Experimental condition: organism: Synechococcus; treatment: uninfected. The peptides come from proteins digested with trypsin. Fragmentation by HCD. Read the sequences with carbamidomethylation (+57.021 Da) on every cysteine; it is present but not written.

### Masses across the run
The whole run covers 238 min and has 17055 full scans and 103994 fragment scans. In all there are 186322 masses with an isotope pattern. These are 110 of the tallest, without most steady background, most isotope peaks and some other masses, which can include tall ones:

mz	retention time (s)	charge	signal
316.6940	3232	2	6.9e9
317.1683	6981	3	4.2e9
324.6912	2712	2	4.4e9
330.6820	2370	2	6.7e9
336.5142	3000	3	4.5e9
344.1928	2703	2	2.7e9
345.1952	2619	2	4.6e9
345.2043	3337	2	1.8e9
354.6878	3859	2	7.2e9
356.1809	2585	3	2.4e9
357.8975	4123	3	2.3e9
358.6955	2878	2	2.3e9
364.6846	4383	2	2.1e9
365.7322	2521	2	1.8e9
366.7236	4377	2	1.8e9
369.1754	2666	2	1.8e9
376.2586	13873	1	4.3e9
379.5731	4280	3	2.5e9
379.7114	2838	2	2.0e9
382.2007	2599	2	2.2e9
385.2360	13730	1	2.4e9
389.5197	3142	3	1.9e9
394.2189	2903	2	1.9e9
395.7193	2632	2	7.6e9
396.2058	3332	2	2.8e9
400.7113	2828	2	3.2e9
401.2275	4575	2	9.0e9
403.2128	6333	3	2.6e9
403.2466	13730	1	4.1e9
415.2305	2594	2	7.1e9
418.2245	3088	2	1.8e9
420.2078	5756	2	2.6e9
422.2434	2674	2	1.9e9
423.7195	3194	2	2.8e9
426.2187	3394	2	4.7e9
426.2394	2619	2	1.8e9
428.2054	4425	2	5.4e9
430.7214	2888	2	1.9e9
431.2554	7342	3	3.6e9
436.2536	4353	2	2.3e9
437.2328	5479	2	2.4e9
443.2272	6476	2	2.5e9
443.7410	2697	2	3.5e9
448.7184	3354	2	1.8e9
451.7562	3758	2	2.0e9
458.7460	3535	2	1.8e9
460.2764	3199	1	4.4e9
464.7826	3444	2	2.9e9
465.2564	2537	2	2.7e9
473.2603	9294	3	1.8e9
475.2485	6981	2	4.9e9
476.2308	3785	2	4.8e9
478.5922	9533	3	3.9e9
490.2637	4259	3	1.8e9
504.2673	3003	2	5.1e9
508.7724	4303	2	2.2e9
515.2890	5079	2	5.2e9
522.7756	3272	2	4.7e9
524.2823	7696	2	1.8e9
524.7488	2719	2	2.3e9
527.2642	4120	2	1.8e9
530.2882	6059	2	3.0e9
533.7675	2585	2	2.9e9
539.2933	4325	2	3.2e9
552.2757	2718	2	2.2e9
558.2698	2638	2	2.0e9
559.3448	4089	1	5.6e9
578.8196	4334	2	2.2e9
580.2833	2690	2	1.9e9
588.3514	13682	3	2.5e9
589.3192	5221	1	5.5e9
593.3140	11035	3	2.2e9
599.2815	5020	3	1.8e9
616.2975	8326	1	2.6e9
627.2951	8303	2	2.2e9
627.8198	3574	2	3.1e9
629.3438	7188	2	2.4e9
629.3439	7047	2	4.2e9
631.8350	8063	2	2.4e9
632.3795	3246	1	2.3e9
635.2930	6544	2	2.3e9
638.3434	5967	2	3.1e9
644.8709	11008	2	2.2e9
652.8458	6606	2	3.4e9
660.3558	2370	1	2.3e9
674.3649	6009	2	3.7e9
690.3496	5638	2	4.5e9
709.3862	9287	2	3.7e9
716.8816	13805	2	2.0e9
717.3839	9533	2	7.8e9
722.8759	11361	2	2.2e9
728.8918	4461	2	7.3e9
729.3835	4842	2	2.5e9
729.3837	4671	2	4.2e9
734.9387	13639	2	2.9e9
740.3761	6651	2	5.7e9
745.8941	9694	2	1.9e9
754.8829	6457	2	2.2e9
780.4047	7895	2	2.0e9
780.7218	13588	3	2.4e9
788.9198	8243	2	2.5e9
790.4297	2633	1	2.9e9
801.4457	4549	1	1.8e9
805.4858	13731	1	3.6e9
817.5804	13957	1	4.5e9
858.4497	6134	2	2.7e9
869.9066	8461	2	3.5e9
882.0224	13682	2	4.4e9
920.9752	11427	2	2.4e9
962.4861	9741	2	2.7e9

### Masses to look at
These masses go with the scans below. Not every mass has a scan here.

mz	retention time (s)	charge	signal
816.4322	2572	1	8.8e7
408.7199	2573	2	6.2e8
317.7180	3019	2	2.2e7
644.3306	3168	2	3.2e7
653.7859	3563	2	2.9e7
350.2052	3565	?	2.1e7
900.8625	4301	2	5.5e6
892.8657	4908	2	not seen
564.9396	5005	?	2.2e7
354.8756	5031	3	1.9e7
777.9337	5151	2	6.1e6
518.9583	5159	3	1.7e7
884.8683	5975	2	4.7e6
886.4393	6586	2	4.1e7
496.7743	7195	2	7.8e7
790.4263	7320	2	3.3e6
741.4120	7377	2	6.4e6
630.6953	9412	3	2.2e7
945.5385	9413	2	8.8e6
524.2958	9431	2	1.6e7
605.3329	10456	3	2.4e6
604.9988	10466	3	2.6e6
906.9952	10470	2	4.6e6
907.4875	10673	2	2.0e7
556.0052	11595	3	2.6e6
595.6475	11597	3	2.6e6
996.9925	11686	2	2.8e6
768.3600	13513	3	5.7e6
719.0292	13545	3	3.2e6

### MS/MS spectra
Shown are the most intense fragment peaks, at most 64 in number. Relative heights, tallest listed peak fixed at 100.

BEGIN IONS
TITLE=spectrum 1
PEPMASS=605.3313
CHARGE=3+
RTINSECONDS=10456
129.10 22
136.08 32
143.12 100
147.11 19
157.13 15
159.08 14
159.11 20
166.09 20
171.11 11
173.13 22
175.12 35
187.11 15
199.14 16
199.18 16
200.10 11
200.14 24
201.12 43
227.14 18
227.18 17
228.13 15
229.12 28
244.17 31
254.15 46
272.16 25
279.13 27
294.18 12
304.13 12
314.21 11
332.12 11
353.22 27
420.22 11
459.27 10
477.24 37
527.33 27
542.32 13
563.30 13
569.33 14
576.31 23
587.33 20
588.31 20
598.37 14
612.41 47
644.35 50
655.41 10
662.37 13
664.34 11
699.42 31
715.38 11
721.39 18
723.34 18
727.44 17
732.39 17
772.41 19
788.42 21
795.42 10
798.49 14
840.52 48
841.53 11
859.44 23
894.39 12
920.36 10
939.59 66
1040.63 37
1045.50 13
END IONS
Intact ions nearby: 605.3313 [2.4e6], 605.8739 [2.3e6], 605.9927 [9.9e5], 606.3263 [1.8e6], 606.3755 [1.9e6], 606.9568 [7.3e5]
Best match: VESLLILDASQGQNGLR via the M+1 peak
Probability correct: 0.99
Marked peaks:
y1	175.12
a2	201.12
b2	229.12
y4	459.27
b5	542.32
y5	587.33
y6	644.35
b6	655.41
y7	772.41
y8	859.44
y10	1045.50

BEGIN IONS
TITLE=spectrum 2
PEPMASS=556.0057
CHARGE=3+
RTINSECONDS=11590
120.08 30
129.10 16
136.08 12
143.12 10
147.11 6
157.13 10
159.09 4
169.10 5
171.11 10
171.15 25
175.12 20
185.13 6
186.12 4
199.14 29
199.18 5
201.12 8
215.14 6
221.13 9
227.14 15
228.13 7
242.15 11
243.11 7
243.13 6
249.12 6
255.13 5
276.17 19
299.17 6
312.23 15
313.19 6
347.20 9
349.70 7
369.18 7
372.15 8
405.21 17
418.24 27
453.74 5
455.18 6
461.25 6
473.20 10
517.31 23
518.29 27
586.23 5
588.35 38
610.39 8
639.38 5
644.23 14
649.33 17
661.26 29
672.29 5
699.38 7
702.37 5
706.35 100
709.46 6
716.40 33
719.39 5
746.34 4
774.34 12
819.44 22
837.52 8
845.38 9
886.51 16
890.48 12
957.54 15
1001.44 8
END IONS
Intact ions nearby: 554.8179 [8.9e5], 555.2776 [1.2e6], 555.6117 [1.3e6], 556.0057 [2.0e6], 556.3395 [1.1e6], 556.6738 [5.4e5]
Best match: VVILGAGVAGLQAVATAR
Probability correct: 0.99
Marked peaks:
a2	171.15
y1	175.12
b2	199.14
internal AGV	228.13
internal LGA	242.15
internal GLQ	299.17
b3	312.23
internal LQA	313.19
y3	347.20
y7-H2O^2	349.70
y4	418.24
y5	517.31
y6	588.35
b7	610.39
y7-NH3	699.38
b8	709.46
y7	716.40
b10	837.52
y9	886.51
y10	957.54

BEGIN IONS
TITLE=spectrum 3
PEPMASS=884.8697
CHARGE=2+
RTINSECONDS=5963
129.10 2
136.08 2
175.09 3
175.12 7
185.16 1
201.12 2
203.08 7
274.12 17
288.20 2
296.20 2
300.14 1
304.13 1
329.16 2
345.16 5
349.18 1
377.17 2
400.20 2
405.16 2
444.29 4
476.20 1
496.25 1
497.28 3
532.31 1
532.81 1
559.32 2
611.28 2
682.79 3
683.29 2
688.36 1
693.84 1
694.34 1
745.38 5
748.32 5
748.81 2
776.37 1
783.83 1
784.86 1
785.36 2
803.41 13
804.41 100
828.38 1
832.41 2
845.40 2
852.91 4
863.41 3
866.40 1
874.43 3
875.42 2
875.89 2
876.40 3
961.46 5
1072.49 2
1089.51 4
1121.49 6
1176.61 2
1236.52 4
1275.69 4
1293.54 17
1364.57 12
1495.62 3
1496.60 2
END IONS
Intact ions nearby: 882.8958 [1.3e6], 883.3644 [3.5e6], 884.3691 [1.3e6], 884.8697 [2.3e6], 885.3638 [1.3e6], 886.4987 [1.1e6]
Best match: MAAMAGDCSEGEDGVIR
Probability correct: 0.99
Marked peaks:
a2	175.09
y1	175.12
b2	203.08
b3	274.12
y2	288.20
internal AAMA	345.16
a4	377.17
b4	405.16
y4	444.29
b5	476.20
y5	559.32
y13^2	682.79
y6	688.36
y7	745.38
y15^2	783.83
y8	874.43
y9	961.46
y10	1121.49
y11	1236.52
y12	1293.54
y13	1364.57
y14	1495.62

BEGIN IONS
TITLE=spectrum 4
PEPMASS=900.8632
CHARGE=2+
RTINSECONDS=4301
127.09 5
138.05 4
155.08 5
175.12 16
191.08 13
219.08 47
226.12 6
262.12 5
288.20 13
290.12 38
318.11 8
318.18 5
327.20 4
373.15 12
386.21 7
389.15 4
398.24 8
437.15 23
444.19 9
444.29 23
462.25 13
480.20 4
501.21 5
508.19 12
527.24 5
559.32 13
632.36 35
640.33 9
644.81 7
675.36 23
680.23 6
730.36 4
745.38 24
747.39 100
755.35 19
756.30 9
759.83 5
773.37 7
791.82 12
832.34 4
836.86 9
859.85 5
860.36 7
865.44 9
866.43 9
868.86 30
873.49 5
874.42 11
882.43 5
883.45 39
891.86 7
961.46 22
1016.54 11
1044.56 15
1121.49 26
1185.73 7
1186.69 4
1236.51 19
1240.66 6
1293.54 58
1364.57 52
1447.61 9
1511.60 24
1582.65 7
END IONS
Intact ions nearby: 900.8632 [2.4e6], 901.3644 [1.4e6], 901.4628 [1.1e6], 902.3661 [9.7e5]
Relative to scan 3, this peptide measures about 31.99 Da heavier. The peaks in common include scan 3's y5, y7, y8, y9, y10, y11, y12 and y13. Shifted by that mass: scan 3's b4 to 437.15, b5 to 508.19.
Best match: M[+15.9949]AAM[+15.9949]AGDCSEGEDGVIR
Probability correct: 0.99
Marked peaks:
b2-CH4SO	155.08
y1	175.12
a2	191.08
b2	219.08
b3-CH4SO	226.12
a3	262.12
y2	288.20
b3	290.12
b4-CH4SO	373.15
b4	437.15
b5-CH4SO	444.19
y4	444.29
a5	480.20
b6-CH4SO	501.21
b5	508.19
y5	559.32
b7	680.23
y7	745.38
y14^2	756.30
y15-CH4SO^2	759.83
y15^2	791.82
precursor-CH4SO^2	868.86
y8	874.42
precursor-H2O^2	891.86
y9	961.46
y10	1121.49
y11	1236.51
y12	1293.54
y13	1364.57
y14-CH4SO	1447.61
y14	1511.60
y15	1582.65

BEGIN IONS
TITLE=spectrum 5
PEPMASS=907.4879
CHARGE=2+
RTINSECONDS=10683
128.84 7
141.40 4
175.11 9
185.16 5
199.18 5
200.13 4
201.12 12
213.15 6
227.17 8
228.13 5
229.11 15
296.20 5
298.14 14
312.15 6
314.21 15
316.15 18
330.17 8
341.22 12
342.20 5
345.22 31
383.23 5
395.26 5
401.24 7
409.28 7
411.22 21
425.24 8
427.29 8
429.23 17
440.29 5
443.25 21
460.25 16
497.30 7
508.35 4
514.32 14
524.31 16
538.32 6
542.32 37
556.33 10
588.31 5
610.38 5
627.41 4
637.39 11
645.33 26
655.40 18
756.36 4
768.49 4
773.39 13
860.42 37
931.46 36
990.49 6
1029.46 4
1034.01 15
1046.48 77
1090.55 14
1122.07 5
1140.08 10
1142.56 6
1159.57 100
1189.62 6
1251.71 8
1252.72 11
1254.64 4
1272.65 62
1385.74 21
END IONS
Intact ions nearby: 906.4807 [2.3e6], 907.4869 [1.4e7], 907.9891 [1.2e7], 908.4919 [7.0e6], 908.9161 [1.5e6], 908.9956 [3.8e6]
Best match: VESLLILDASQGQN[+0.9840]GLR
Probability correct: 0.99
Marked peaks:
internal SLL-H2O	296.20
b3-H2O	298.14
internal ESL-H2O	312.15
internal SLL	314.21
b3	316.15
internal ESL	330.17
y3	345.22
a4	401.24
b4-H2O	411.22
internal SLLI	427.29
b4	429.23
internal ESLL	443.25
y4	460.25
a5	514.32
b5-H2O	524.31
b5	542.32
y5	588.31
b6-H2O	637.39
y6	645.33
b6	655.40
y7-NH3	756.36
b7	768.49
y7	773.39
y8	860.42
y9	931.46
y10-NH3	1029.46
y10	1046.48
y11	1159.57
y12-H2O	1254.64
y12	1272.65
y13	1385.74

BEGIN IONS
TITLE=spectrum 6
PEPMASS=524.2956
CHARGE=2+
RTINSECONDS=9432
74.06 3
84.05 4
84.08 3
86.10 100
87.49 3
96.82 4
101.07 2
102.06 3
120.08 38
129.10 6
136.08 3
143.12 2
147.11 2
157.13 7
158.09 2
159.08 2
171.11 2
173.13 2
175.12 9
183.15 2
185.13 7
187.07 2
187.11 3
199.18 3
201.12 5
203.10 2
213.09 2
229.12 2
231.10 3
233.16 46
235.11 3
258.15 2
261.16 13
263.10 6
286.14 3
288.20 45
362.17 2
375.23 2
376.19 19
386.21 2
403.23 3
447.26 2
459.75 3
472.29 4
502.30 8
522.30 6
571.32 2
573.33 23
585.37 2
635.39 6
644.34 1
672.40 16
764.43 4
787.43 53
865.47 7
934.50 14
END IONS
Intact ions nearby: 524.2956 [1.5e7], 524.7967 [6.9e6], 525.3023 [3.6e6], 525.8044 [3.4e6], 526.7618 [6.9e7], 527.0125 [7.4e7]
Best match: IFDVAVDIR
Probability correct: 0.99
Marked peaks:
Imm-L/I	86.10
Imm-F	120.08
internal VA-CO	143.12
y1-NH3	158.09
internal VA	171.11
y1	175.12
internal DI-CO	201.12
internal DI	229.12
a2	233.16
internal FD-CO	235.11
b2	261.16
internal FD	263.10
internal DVA	286.14
y2	288.20
internal FDV	362.17
b3	376.19
y3-NH3	386.21
y3	403.23
y4	502.30
y5	573.33
y6	672.40
y7	787.43
y8	934.50

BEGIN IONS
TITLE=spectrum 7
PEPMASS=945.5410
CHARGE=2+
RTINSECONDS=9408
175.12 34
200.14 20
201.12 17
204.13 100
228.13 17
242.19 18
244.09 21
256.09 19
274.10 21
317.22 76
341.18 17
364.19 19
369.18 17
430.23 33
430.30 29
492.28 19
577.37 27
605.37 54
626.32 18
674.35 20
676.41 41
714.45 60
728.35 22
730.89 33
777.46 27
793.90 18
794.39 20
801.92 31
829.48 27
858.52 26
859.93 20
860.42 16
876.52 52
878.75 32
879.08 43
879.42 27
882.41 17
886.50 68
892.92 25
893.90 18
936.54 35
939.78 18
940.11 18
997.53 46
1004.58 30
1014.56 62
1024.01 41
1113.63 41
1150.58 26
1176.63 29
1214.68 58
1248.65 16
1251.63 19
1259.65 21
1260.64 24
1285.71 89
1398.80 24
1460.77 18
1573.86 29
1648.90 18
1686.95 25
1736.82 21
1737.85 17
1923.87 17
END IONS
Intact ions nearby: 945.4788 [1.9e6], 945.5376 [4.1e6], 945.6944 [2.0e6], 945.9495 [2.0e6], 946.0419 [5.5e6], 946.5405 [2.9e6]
Best match: KLSYIATVQGN[+0.9840]GNLLIGK
Probability correct: 0.99
Marked peaks:
internal VQ-CO	200.14
internal LS	201.12
y2	204.13
internal VQ	228.13
b2	242.19
y3	317.22
internal LSY	364.19
y4	430.30
b4	492.28
a5	577.37
b5	605.37
b13^2	674.35
b6	676.41
y7	714.45
b14^2	730.89
b7	777.46
y8	829.48
b8-H2O	858.52
b8	876.52
y9	886.50
precursor-H2O^2	936.54
y10-NH3	997.53
b9	1004.58
y10	1014.56
y11	1113.63
b11	1176.63
y12	1214.68
y13	1285.71
y14	1398.80
b14	1460.77
b15	1573.86
y16	1648.90
b16	1686.95

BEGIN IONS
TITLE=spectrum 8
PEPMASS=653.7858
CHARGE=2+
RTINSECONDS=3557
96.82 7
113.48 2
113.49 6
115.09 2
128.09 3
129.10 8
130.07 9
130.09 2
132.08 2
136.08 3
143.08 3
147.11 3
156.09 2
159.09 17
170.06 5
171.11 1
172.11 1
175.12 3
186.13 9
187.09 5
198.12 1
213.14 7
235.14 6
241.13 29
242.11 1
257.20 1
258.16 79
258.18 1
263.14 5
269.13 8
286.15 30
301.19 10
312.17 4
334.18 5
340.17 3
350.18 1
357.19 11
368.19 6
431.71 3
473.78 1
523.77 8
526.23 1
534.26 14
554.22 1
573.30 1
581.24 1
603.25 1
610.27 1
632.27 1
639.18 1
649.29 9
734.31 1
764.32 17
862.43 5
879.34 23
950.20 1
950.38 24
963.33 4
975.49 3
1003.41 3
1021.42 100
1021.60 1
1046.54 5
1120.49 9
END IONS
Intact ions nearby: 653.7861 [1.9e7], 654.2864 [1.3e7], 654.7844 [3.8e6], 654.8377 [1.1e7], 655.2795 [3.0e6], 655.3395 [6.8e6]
Best match: WVAADDDSSNAR
Probability correct: 0.99
Marked peaks:
internal AA-CO	115.09
internal AA	143.08
Imm-W	159.09
internal VA	171.11
y1	175.12
a2	258.16
b2	286.15
b3	357.19
y5	534.26
y6-NH3	632.27
y6	649.29
y7	764.32
y8	879.34
y9	950.38
y10-H2O	1003.41
y10	1021.42
y11	1120.49

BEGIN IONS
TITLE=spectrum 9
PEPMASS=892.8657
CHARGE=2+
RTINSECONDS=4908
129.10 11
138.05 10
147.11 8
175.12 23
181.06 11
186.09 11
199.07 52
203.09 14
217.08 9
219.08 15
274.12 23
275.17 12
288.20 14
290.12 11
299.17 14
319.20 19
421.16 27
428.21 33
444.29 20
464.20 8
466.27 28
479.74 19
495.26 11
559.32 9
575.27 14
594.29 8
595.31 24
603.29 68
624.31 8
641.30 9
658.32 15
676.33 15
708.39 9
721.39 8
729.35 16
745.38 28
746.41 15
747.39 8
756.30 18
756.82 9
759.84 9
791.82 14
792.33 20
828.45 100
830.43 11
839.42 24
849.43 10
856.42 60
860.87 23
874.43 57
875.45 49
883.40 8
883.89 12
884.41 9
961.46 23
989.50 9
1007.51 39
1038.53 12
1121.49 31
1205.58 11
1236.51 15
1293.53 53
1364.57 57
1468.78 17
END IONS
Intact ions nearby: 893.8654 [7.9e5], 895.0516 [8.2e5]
Relative to scan 4, the neutral mass is about 16.00 Da lighter. The peaks in common include scan 4's y8, y9, y10, y11, y12, y13, y14^2 and y15^2. Moved by the same mass: that scan's b2 to 203.09, b3 to 274.12, b4 to 421.16.
Best match: MAAM[+15.9949]AGDCSEGEDGVIR
Probability correct: 0.98
Marked peaks:
y1	175.12
b2	203.09
b3	274.12
y2	288.20
internal AAM[+15.9949]	290.12
b4	421.16
y4	444.29
y5	559.32
y7	745.38
y14^2	756.30
y15^2	791.82
y15^2 13C	792.33
y8-H2O	856.42
y8	874.43
y9	961.46
y10	1121.49
y11	1236.51
y12	1293.53
y13	1364.57

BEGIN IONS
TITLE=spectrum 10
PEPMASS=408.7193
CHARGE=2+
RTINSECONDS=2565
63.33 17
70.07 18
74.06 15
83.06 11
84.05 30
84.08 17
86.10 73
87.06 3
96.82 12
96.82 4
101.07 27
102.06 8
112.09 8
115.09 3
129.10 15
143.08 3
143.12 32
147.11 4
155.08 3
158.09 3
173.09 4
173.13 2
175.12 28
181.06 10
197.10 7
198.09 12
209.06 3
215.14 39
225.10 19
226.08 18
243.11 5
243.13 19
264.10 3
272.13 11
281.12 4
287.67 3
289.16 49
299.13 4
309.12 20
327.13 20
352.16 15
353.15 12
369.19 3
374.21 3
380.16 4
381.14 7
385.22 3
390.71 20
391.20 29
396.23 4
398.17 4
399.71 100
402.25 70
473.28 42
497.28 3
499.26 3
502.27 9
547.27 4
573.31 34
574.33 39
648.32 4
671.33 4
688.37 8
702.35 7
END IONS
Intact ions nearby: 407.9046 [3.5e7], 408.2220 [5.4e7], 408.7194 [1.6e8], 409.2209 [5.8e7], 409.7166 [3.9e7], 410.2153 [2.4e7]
Best match: QNTAINR
Probability correct: 0.99
Marked peaks:
Imm-T	74.06
Imm-Q-NH3	84.05
Imm-L/I	86.10
Imm-N	87.06
a1	101.07
Imm-R-NH3	112.09
internal TA-H2O	155.08
y1-NH3	158.09
internal TA	173.09
y1	175.12
b2-H2O	225.10
b2-NH3	226.08
b2	243.11
y2-NH3	272.13
y5^2	287.67
y2	289.16
b3-NH3	327.13
y3-NH3	385.22
b4-NH3	398.17
precursor-H2O^2	399.71
y3	402.25
y4	473.28
y5	574.33
y6	688.37

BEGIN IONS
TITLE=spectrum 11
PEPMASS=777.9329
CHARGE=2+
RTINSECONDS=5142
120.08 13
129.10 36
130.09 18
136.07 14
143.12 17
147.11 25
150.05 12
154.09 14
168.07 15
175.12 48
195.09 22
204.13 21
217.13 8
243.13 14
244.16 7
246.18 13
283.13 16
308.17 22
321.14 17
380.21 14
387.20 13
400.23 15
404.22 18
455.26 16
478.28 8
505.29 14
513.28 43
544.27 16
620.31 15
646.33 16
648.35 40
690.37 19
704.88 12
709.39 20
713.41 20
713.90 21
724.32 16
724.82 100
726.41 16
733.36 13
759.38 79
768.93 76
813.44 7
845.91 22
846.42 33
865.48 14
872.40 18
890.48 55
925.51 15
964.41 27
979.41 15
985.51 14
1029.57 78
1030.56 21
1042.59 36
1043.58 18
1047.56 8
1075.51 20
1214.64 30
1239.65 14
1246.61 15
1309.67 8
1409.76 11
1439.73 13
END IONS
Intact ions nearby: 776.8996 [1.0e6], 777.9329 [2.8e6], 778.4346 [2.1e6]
Best match: ERGGIPVGVGQGTTVK
Probability correct: 0.90
Marked peaks:
y1-H2O	129.10
y1-NH3	130.09
y1	147.11
y2	246.18
y5	505.29
b5	513.28
b14-H2O^2	646.33
y7	690.37
b15^2	704.88
b7	709.39
y15^2	713.41
y15^2 13C	713.90
precursor-H2O^2	768.93
b9	865.48
y11	1042.59
b14	1309.67

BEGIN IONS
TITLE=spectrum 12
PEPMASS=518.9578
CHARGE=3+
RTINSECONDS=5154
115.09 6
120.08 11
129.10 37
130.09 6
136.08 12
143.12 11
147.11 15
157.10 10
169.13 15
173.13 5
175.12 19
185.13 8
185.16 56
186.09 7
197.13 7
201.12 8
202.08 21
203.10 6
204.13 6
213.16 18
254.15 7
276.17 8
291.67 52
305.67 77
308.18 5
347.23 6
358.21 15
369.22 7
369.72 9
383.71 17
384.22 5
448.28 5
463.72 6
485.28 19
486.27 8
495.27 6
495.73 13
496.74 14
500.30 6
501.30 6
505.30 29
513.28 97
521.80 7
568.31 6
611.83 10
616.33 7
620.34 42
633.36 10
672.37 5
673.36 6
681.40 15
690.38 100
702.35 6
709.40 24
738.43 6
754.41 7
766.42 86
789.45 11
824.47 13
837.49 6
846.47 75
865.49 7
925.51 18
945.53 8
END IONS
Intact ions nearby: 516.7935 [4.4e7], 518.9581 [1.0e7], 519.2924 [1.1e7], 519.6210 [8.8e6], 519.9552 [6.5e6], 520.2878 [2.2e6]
Same neutral mass as scan 11, in a different charge state and at about the same time. The peaks in common include that scan's b5, b7, b9, y1, y5 and y7.
Best match: ERGGIPVGVGQGTTVK
Probability correct: 0.99
Marked peaks:
y1-H2O	129.10
y1-NH3	130.09
y1	147.11
internal VG	157.10
internal PV-CO	169.13
internal TV-CO	173.13
internal GQ	186.09
internal PV	197.13
internal TV	201.12
internal TT	203.10
internal PVG	254.15
b6^2	305.67
y6-H2O^2	308.18
y3	347.23
b8^2	383.71
y4	448.28
a5	485.28
y5	505.30
b5	513.28
y11^2	521.80
y6-NH3	616.33
y6	633.36
y7-H2O	672.37
y7-NH3	673.36
a7	681.40
y7	690.38
b7	709.40
b8	766.42
y8	789.45
y9	846.47
b9	865.49
y10	945.53

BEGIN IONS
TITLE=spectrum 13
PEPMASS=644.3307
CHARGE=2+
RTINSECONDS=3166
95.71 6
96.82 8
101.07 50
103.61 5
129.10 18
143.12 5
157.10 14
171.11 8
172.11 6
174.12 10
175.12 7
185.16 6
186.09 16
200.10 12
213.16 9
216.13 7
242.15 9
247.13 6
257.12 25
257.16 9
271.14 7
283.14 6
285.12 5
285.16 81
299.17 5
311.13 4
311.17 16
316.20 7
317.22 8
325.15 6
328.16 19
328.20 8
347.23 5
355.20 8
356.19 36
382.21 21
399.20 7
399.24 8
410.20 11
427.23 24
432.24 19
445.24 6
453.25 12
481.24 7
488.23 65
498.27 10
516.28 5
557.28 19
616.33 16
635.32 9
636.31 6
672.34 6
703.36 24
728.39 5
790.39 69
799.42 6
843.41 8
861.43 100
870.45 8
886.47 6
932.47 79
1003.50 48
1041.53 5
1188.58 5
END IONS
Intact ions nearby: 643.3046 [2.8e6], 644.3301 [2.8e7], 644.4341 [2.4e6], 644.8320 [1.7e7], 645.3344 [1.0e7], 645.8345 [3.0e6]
Best match: VGQAAASSKPGSID
Probability correct: 0.99
Marked peaks:
Imm-Q	101.07
a2	129.10
b2	157.10
internal QA-CO	172.11
internal GQ	186.09
internal QA	200.10
internal SK	216.13
y2	247.13
internal GQA	257.12
a3	257.16
internal QAA	271.14
b3	285.16
internal GQAA	328.16
a4	328.20
internal PGSI	355.20
b4	356.19
a5	399.24
b5-NH3	410.20
b5	427.23
b6-NH3	481.24
y5	488.23
b6	498.27
y12-H2O^2	557.28
y6	616.33
precursor-H2O^2	635.32
y7	703.36
y8	790.39
y9-H2O	843.41
y9	861.43
y10	932.47
y11	1003.50
b12	1041.53
y13	1188.58

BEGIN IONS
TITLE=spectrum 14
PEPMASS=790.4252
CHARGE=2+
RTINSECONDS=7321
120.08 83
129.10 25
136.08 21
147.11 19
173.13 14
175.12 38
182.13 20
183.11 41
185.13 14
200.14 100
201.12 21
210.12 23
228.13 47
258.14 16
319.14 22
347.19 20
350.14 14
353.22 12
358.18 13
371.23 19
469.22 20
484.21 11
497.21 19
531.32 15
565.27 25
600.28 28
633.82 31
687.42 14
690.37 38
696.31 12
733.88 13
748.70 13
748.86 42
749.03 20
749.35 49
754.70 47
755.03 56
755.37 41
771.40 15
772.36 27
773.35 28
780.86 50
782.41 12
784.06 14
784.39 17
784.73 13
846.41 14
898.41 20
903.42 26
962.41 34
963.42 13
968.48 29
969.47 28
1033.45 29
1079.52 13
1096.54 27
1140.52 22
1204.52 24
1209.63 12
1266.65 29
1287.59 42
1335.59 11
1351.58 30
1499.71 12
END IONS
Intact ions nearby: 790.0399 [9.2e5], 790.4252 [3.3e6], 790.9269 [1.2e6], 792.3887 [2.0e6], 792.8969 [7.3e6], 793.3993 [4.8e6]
Best match: LSIGLQDNAHALAEK
Probability correct: 0.98
Marked peaks:
y1-H2O	129.10
y1	147.11
a2	173.13
b2-H2O	183.11
b2	201.12
y2-H2O	258.14
y3	347.19
b4-H2O	353.22
b4	371.23
y5	531.32
y12^2	633.82
y13^2	690.37
y14^2	733.88
y9	968.48
y10-NH3	1079.52
y10	1096.54
y11	1209.63
y12	1266.65

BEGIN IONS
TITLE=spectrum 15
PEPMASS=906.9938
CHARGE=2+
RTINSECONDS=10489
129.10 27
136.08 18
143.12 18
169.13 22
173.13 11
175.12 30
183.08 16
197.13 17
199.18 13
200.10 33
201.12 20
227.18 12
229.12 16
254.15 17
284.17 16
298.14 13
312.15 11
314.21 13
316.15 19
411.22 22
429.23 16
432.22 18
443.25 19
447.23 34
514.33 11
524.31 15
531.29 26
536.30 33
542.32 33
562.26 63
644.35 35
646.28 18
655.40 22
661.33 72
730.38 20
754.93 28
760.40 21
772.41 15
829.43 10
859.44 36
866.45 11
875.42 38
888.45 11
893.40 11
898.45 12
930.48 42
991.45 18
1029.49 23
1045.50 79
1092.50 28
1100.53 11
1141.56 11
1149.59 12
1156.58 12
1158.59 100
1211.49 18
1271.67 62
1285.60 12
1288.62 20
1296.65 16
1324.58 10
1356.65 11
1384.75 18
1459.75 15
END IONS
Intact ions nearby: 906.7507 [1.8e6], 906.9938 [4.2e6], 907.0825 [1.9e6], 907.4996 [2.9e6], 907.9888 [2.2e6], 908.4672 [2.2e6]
Compared with scan 5, the neutral mass is about 0.99 Da lighter. The peaks in common include that scan's b3, b4, b5 and b6. Moved by the same mass: scan 5's y6 to 644.35, y7 to 772.41, y8 to 859.44, y9 to 930.48, y10 to 1045.50.
Best match: VESLLILDASQGQNGLR
Probability correct: 0.99
Marked peaks:
y1	175.12
a2	201.12
b2	229.12
b3-H2O	298.14
internal SLL	314.21
b3	316.15
b4-H2O	411.22
b4	429.23
internal ESLL	443.25
a5	514.33
b5-H2O	524.31
b5	542.32
y6	644.35
b6	655.40
y7	772.41
y8	859.44
y9	930.48
y10	1045.50
y11-NH3	1141.56
y11	1158.59
y12	1271.67
y13	1384.75

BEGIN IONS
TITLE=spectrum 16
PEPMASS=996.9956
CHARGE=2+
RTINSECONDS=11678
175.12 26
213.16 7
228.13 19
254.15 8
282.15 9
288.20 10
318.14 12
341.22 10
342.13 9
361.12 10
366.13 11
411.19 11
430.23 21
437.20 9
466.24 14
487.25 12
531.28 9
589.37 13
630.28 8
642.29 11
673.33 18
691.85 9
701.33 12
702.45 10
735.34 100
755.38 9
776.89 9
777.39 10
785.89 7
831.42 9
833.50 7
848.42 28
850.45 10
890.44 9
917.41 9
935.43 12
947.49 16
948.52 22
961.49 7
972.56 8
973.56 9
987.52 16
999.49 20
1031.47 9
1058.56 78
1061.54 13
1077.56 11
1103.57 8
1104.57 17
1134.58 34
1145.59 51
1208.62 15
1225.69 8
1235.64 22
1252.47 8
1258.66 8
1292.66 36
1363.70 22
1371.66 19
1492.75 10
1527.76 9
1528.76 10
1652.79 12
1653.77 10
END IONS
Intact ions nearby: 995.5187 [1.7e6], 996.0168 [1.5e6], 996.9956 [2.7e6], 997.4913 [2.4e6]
Best match: AGVLCEAFSPILPGDYQR
Probability correct: 0.99
Marked peaks:
y1	175.12
internal VL	213.16
b3	228.13
b4	341.22
internal CEA	361.12
y3	466.24
a7	673.33
b7	701.33
y6	735.34
y7	848.42
b9-H2O	917.41
b9	935.43
y9	1058.56
y10	1145.59
b12	1258.66
y11	1292.66
y12	1363.70
y13	1492.75
b15	1527.76
b15 13C	1528.76
y14	1652.79

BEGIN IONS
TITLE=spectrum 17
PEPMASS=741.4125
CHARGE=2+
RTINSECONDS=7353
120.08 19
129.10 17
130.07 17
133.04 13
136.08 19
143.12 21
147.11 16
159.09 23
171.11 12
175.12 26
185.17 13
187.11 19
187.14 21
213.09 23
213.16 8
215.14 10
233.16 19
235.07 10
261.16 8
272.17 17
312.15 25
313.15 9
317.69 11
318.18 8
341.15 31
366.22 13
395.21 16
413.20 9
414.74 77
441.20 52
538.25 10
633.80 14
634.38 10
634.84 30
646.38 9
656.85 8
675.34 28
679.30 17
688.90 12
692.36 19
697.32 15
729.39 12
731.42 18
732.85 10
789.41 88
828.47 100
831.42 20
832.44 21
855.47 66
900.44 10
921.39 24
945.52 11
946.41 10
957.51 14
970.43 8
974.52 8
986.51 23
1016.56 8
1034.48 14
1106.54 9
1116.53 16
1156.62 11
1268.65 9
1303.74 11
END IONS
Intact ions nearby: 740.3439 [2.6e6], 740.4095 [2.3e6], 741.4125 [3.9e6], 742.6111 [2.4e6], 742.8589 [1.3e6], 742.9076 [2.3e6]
Best match: not identified

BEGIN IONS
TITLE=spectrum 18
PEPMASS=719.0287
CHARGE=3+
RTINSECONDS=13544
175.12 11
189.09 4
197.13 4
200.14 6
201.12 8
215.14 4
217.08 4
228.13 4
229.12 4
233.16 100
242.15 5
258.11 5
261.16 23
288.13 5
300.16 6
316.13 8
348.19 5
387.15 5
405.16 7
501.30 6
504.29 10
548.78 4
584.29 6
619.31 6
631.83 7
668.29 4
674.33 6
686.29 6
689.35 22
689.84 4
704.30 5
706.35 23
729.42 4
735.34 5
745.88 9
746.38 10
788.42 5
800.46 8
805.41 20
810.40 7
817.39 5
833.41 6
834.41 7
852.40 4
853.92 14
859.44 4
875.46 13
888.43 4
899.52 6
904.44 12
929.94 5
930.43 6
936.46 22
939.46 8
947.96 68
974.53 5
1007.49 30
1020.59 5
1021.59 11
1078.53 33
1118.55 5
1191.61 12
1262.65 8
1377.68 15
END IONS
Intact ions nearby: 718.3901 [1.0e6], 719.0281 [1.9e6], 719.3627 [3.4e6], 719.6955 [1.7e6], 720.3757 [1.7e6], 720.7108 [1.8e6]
Best match: FISTSEIDALAAMVSDSNKR
Probability correct: 0.99
Marked peaks:
y1	175.12
internal ST	189.09
internal IS	201.12
internal SE	217.08
internal ID	229.12
a2	233.16
b2	261.16
internal IDA	300.16
b3	348.19
internal STSE	405.16
y4	504.29
y5	619.31
y12^2	631.83
y6	706.35
y14^2	745.88
y14^2 13C	746.38
y7	805.41
y15^2	810.40
y16^2	853.92
y17^2	904.44
y8	936.46
y18^2	947.96
y9	1007.49
y10	1078.53
y11	1191.61
y12	1262.65
y13	1377.68

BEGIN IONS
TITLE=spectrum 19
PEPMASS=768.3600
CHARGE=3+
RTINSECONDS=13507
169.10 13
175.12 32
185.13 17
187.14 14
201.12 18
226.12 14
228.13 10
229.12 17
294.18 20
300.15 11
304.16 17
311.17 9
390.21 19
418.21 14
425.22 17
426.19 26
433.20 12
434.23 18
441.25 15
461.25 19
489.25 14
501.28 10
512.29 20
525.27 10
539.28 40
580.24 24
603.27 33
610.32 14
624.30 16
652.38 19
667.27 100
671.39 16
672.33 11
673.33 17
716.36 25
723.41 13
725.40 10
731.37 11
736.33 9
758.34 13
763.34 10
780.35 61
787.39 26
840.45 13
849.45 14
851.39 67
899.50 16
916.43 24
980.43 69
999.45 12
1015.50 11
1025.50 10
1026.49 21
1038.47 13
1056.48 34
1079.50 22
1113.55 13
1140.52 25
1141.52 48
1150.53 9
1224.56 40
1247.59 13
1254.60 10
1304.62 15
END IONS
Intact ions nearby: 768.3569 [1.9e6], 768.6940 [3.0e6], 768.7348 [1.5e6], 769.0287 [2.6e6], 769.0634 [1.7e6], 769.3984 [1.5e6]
Best match: GGVGFAYEFAGPAVEALSM[+15.9949]EER
Probability correct: 0.99
Marked peaks:
internal PA	169.10
y1	175.12
internal AL	185.13
internal LS	201.12
internal AGP	226.12
internal VE	229.12
internal AVE	300.15
y2	304.16
a5	390.21
b5	418.21
y7^2	426.19
y3	433.20
a6	461.25
b6	489.25
y4	580.24
y5-CH4SO	603.27
y11^2	624.30
y5	667.27
y6-CH4SO	716.36
b8-H2O	763.34
y6	780.35
y7-CH4SO	787.39
y7	851.39
y8-CH4SO	916.43
y8	980.43
b10	999.45
y9-CH4SO	1015.50
b11-H2O	1038.47
b11	1056.48
y9	1079.50
y10	1150.53
b13	1224.56
y11	1247.59
y12	1304.62

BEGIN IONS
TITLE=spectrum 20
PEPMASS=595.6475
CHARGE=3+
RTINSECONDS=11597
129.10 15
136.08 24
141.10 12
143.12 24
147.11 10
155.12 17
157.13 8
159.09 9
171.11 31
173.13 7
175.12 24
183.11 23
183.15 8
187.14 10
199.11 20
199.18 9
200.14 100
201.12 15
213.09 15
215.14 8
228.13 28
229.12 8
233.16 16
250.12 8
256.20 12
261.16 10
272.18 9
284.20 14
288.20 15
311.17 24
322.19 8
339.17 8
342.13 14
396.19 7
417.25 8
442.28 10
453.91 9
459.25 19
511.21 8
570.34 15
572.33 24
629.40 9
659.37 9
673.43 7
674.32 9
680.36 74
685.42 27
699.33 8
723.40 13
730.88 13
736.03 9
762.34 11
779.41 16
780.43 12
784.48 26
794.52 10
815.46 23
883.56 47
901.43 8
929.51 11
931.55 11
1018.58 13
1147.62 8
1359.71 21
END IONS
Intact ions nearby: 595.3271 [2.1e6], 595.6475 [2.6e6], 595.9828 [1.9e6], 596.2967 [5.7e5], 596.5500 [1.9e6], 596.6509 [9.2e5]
Best match: NIPTPDESFVIIHFR
Probability correct: 0.99
Marked peaks:
y1	175.12
a2	200.14
b2	228.13
y2	322.19
internal PDE	342.13
y3	459.25
y4	572.33
y11^2	680.36
y5	685.42
y12^2	730.88
y13^2	779.41
y6	784.48
y7	931.55
y8	1018.58
y9	1147.62
y11	1359.71

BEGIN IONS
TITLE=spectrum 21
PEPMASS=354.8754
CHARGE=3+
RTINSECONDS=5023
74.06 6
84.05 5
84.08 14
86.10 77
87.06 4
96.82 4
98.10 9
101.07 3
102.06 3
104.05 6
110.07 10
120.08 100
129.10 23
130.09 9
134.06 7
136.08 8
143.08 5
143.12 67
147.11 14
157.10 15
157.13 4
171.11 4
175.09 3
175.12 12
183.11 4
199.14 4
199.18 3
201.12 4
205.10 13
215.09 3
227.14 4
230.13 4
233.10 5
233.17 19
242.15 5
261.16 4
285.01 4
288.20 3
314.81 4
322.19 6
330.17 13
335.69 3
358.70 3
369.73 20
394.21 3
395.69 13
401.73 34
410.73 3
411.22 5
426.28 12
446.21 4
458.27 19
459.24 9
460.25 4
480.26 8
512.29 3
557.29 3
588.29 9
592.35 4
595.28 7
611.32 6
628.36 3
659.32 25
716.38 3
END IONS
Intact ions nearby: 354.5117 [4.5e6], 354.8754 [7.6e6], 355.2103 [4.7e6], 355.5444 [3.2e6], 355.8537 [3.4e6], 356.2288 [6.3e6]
Best match: FLGVRPM[+15.9949]VK
Probability correct: 0.90
Marked peaks:
y1^2	74.06
Imm-K-NH3	84.08
Imm-L/I	86.10
Imm-M	104.05
Imm-F	120.08
y1-H2O	129.10
y1-NH3	130.09
internal LG-CO	143.12
y1	147.11
internal GV	157.10
internal LG	171.11
a2	233.17
b2	261.16
y7-CH4SO^2	369.73
y7^2	401.73
y8-CH4SO^2	426.28
y8^2	458.27

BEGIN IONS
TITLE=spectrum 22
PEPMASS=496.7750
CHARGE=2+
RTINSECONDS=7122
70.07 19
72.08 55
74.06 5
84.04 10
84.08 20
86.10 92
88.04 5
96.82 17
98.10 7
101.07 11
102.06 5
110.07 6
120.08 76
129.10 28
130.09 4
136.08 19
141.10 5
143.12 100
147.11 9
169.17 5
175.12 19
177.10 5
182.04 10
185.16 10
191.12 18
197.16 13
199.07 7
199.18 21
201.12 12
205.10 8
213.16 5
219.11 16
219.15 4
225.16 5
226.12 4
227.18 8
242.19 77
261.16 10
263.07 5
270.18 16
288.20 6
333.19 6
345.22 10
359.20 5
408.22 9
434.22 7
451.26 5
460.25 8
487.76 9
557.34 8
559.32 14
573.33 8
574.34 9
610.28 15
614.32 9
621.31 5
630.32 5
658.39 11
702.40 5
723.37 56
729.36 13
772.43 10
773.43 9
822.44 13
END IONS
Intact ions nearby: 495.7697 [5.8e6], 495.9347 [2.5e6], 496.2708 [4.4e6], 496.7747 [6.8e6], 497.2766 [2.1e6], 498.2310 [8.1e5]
Best match: FAAQLDGLR via the M+2 peak
Probability correct: 0.85
Marked peaks:
Imm-Q-NH3	84.04
Imm-L/I	86.10
Imm-D	88.04
Imm-Q	101.07
Imm-F	120.08
y1	175.12
a2	191.12
b2	219.11
y2	288.20
y3	345.22
y4	460.25
y5	573.33
y5 13C	574.34
y7	772.43

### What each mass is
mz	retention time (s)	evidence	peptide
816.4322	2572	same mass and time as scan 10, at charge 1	QNTAINR
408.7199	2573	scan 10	QNTAINR
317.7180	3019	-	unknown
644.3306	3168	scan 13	VGQAAASSKPGSID
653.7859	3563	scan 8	WVAADDDSSNAR
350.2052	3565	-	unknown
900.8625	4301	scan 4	M[+15.9949]AAM[+15.9949]AGDCSEGEDGVIR
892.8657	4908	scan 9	MAAM[+15.9949]AGDCSEGEDGVIR
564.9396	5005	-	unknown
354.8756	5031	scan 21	FLGVRPM[+15.9949]VK
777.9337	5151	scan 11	ERGGIPVGVGQGTTVK
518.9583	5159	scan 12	ERGGIPVGVGQGTTVK
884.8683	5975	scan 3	MAAMAGDCSEGEDGVIR
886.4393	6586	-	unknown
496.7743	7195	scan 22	FAAQLDGLR via the M+2 peak
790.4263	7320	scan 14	LSIGLQDNAHALAEK
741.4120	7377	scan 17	unknown
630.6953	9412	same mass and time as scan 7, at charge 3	KLSYIATVQGN[+0.9840]GNLLIGK
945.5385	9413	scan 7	KLSYIATVQGN[+0.9840]GNLLIGK
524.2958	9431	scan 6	IFDVAVDIR
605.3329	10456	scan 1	VESLLILDASQGQNGLR via the M+1 peak
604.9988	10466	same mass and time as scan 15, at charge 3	VESLLILDASQGQNGLR
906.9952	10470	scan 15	VESLLILDASQGQNGLR
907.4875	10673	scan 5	VESLLILDASQGQN[+0.9840]GLR
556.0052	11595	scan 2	VVILGAGVAGLQAVATAR
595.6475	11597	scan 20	NIPTPDESFVIIHFR
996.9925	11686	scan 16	AGVLCEAFSPILPGDYQR
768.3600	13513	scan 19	GGVGFAYEFAGPAVEALSM[+15.9949]EER
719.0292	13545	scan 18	FISTSEIDALAAMVSDSNKR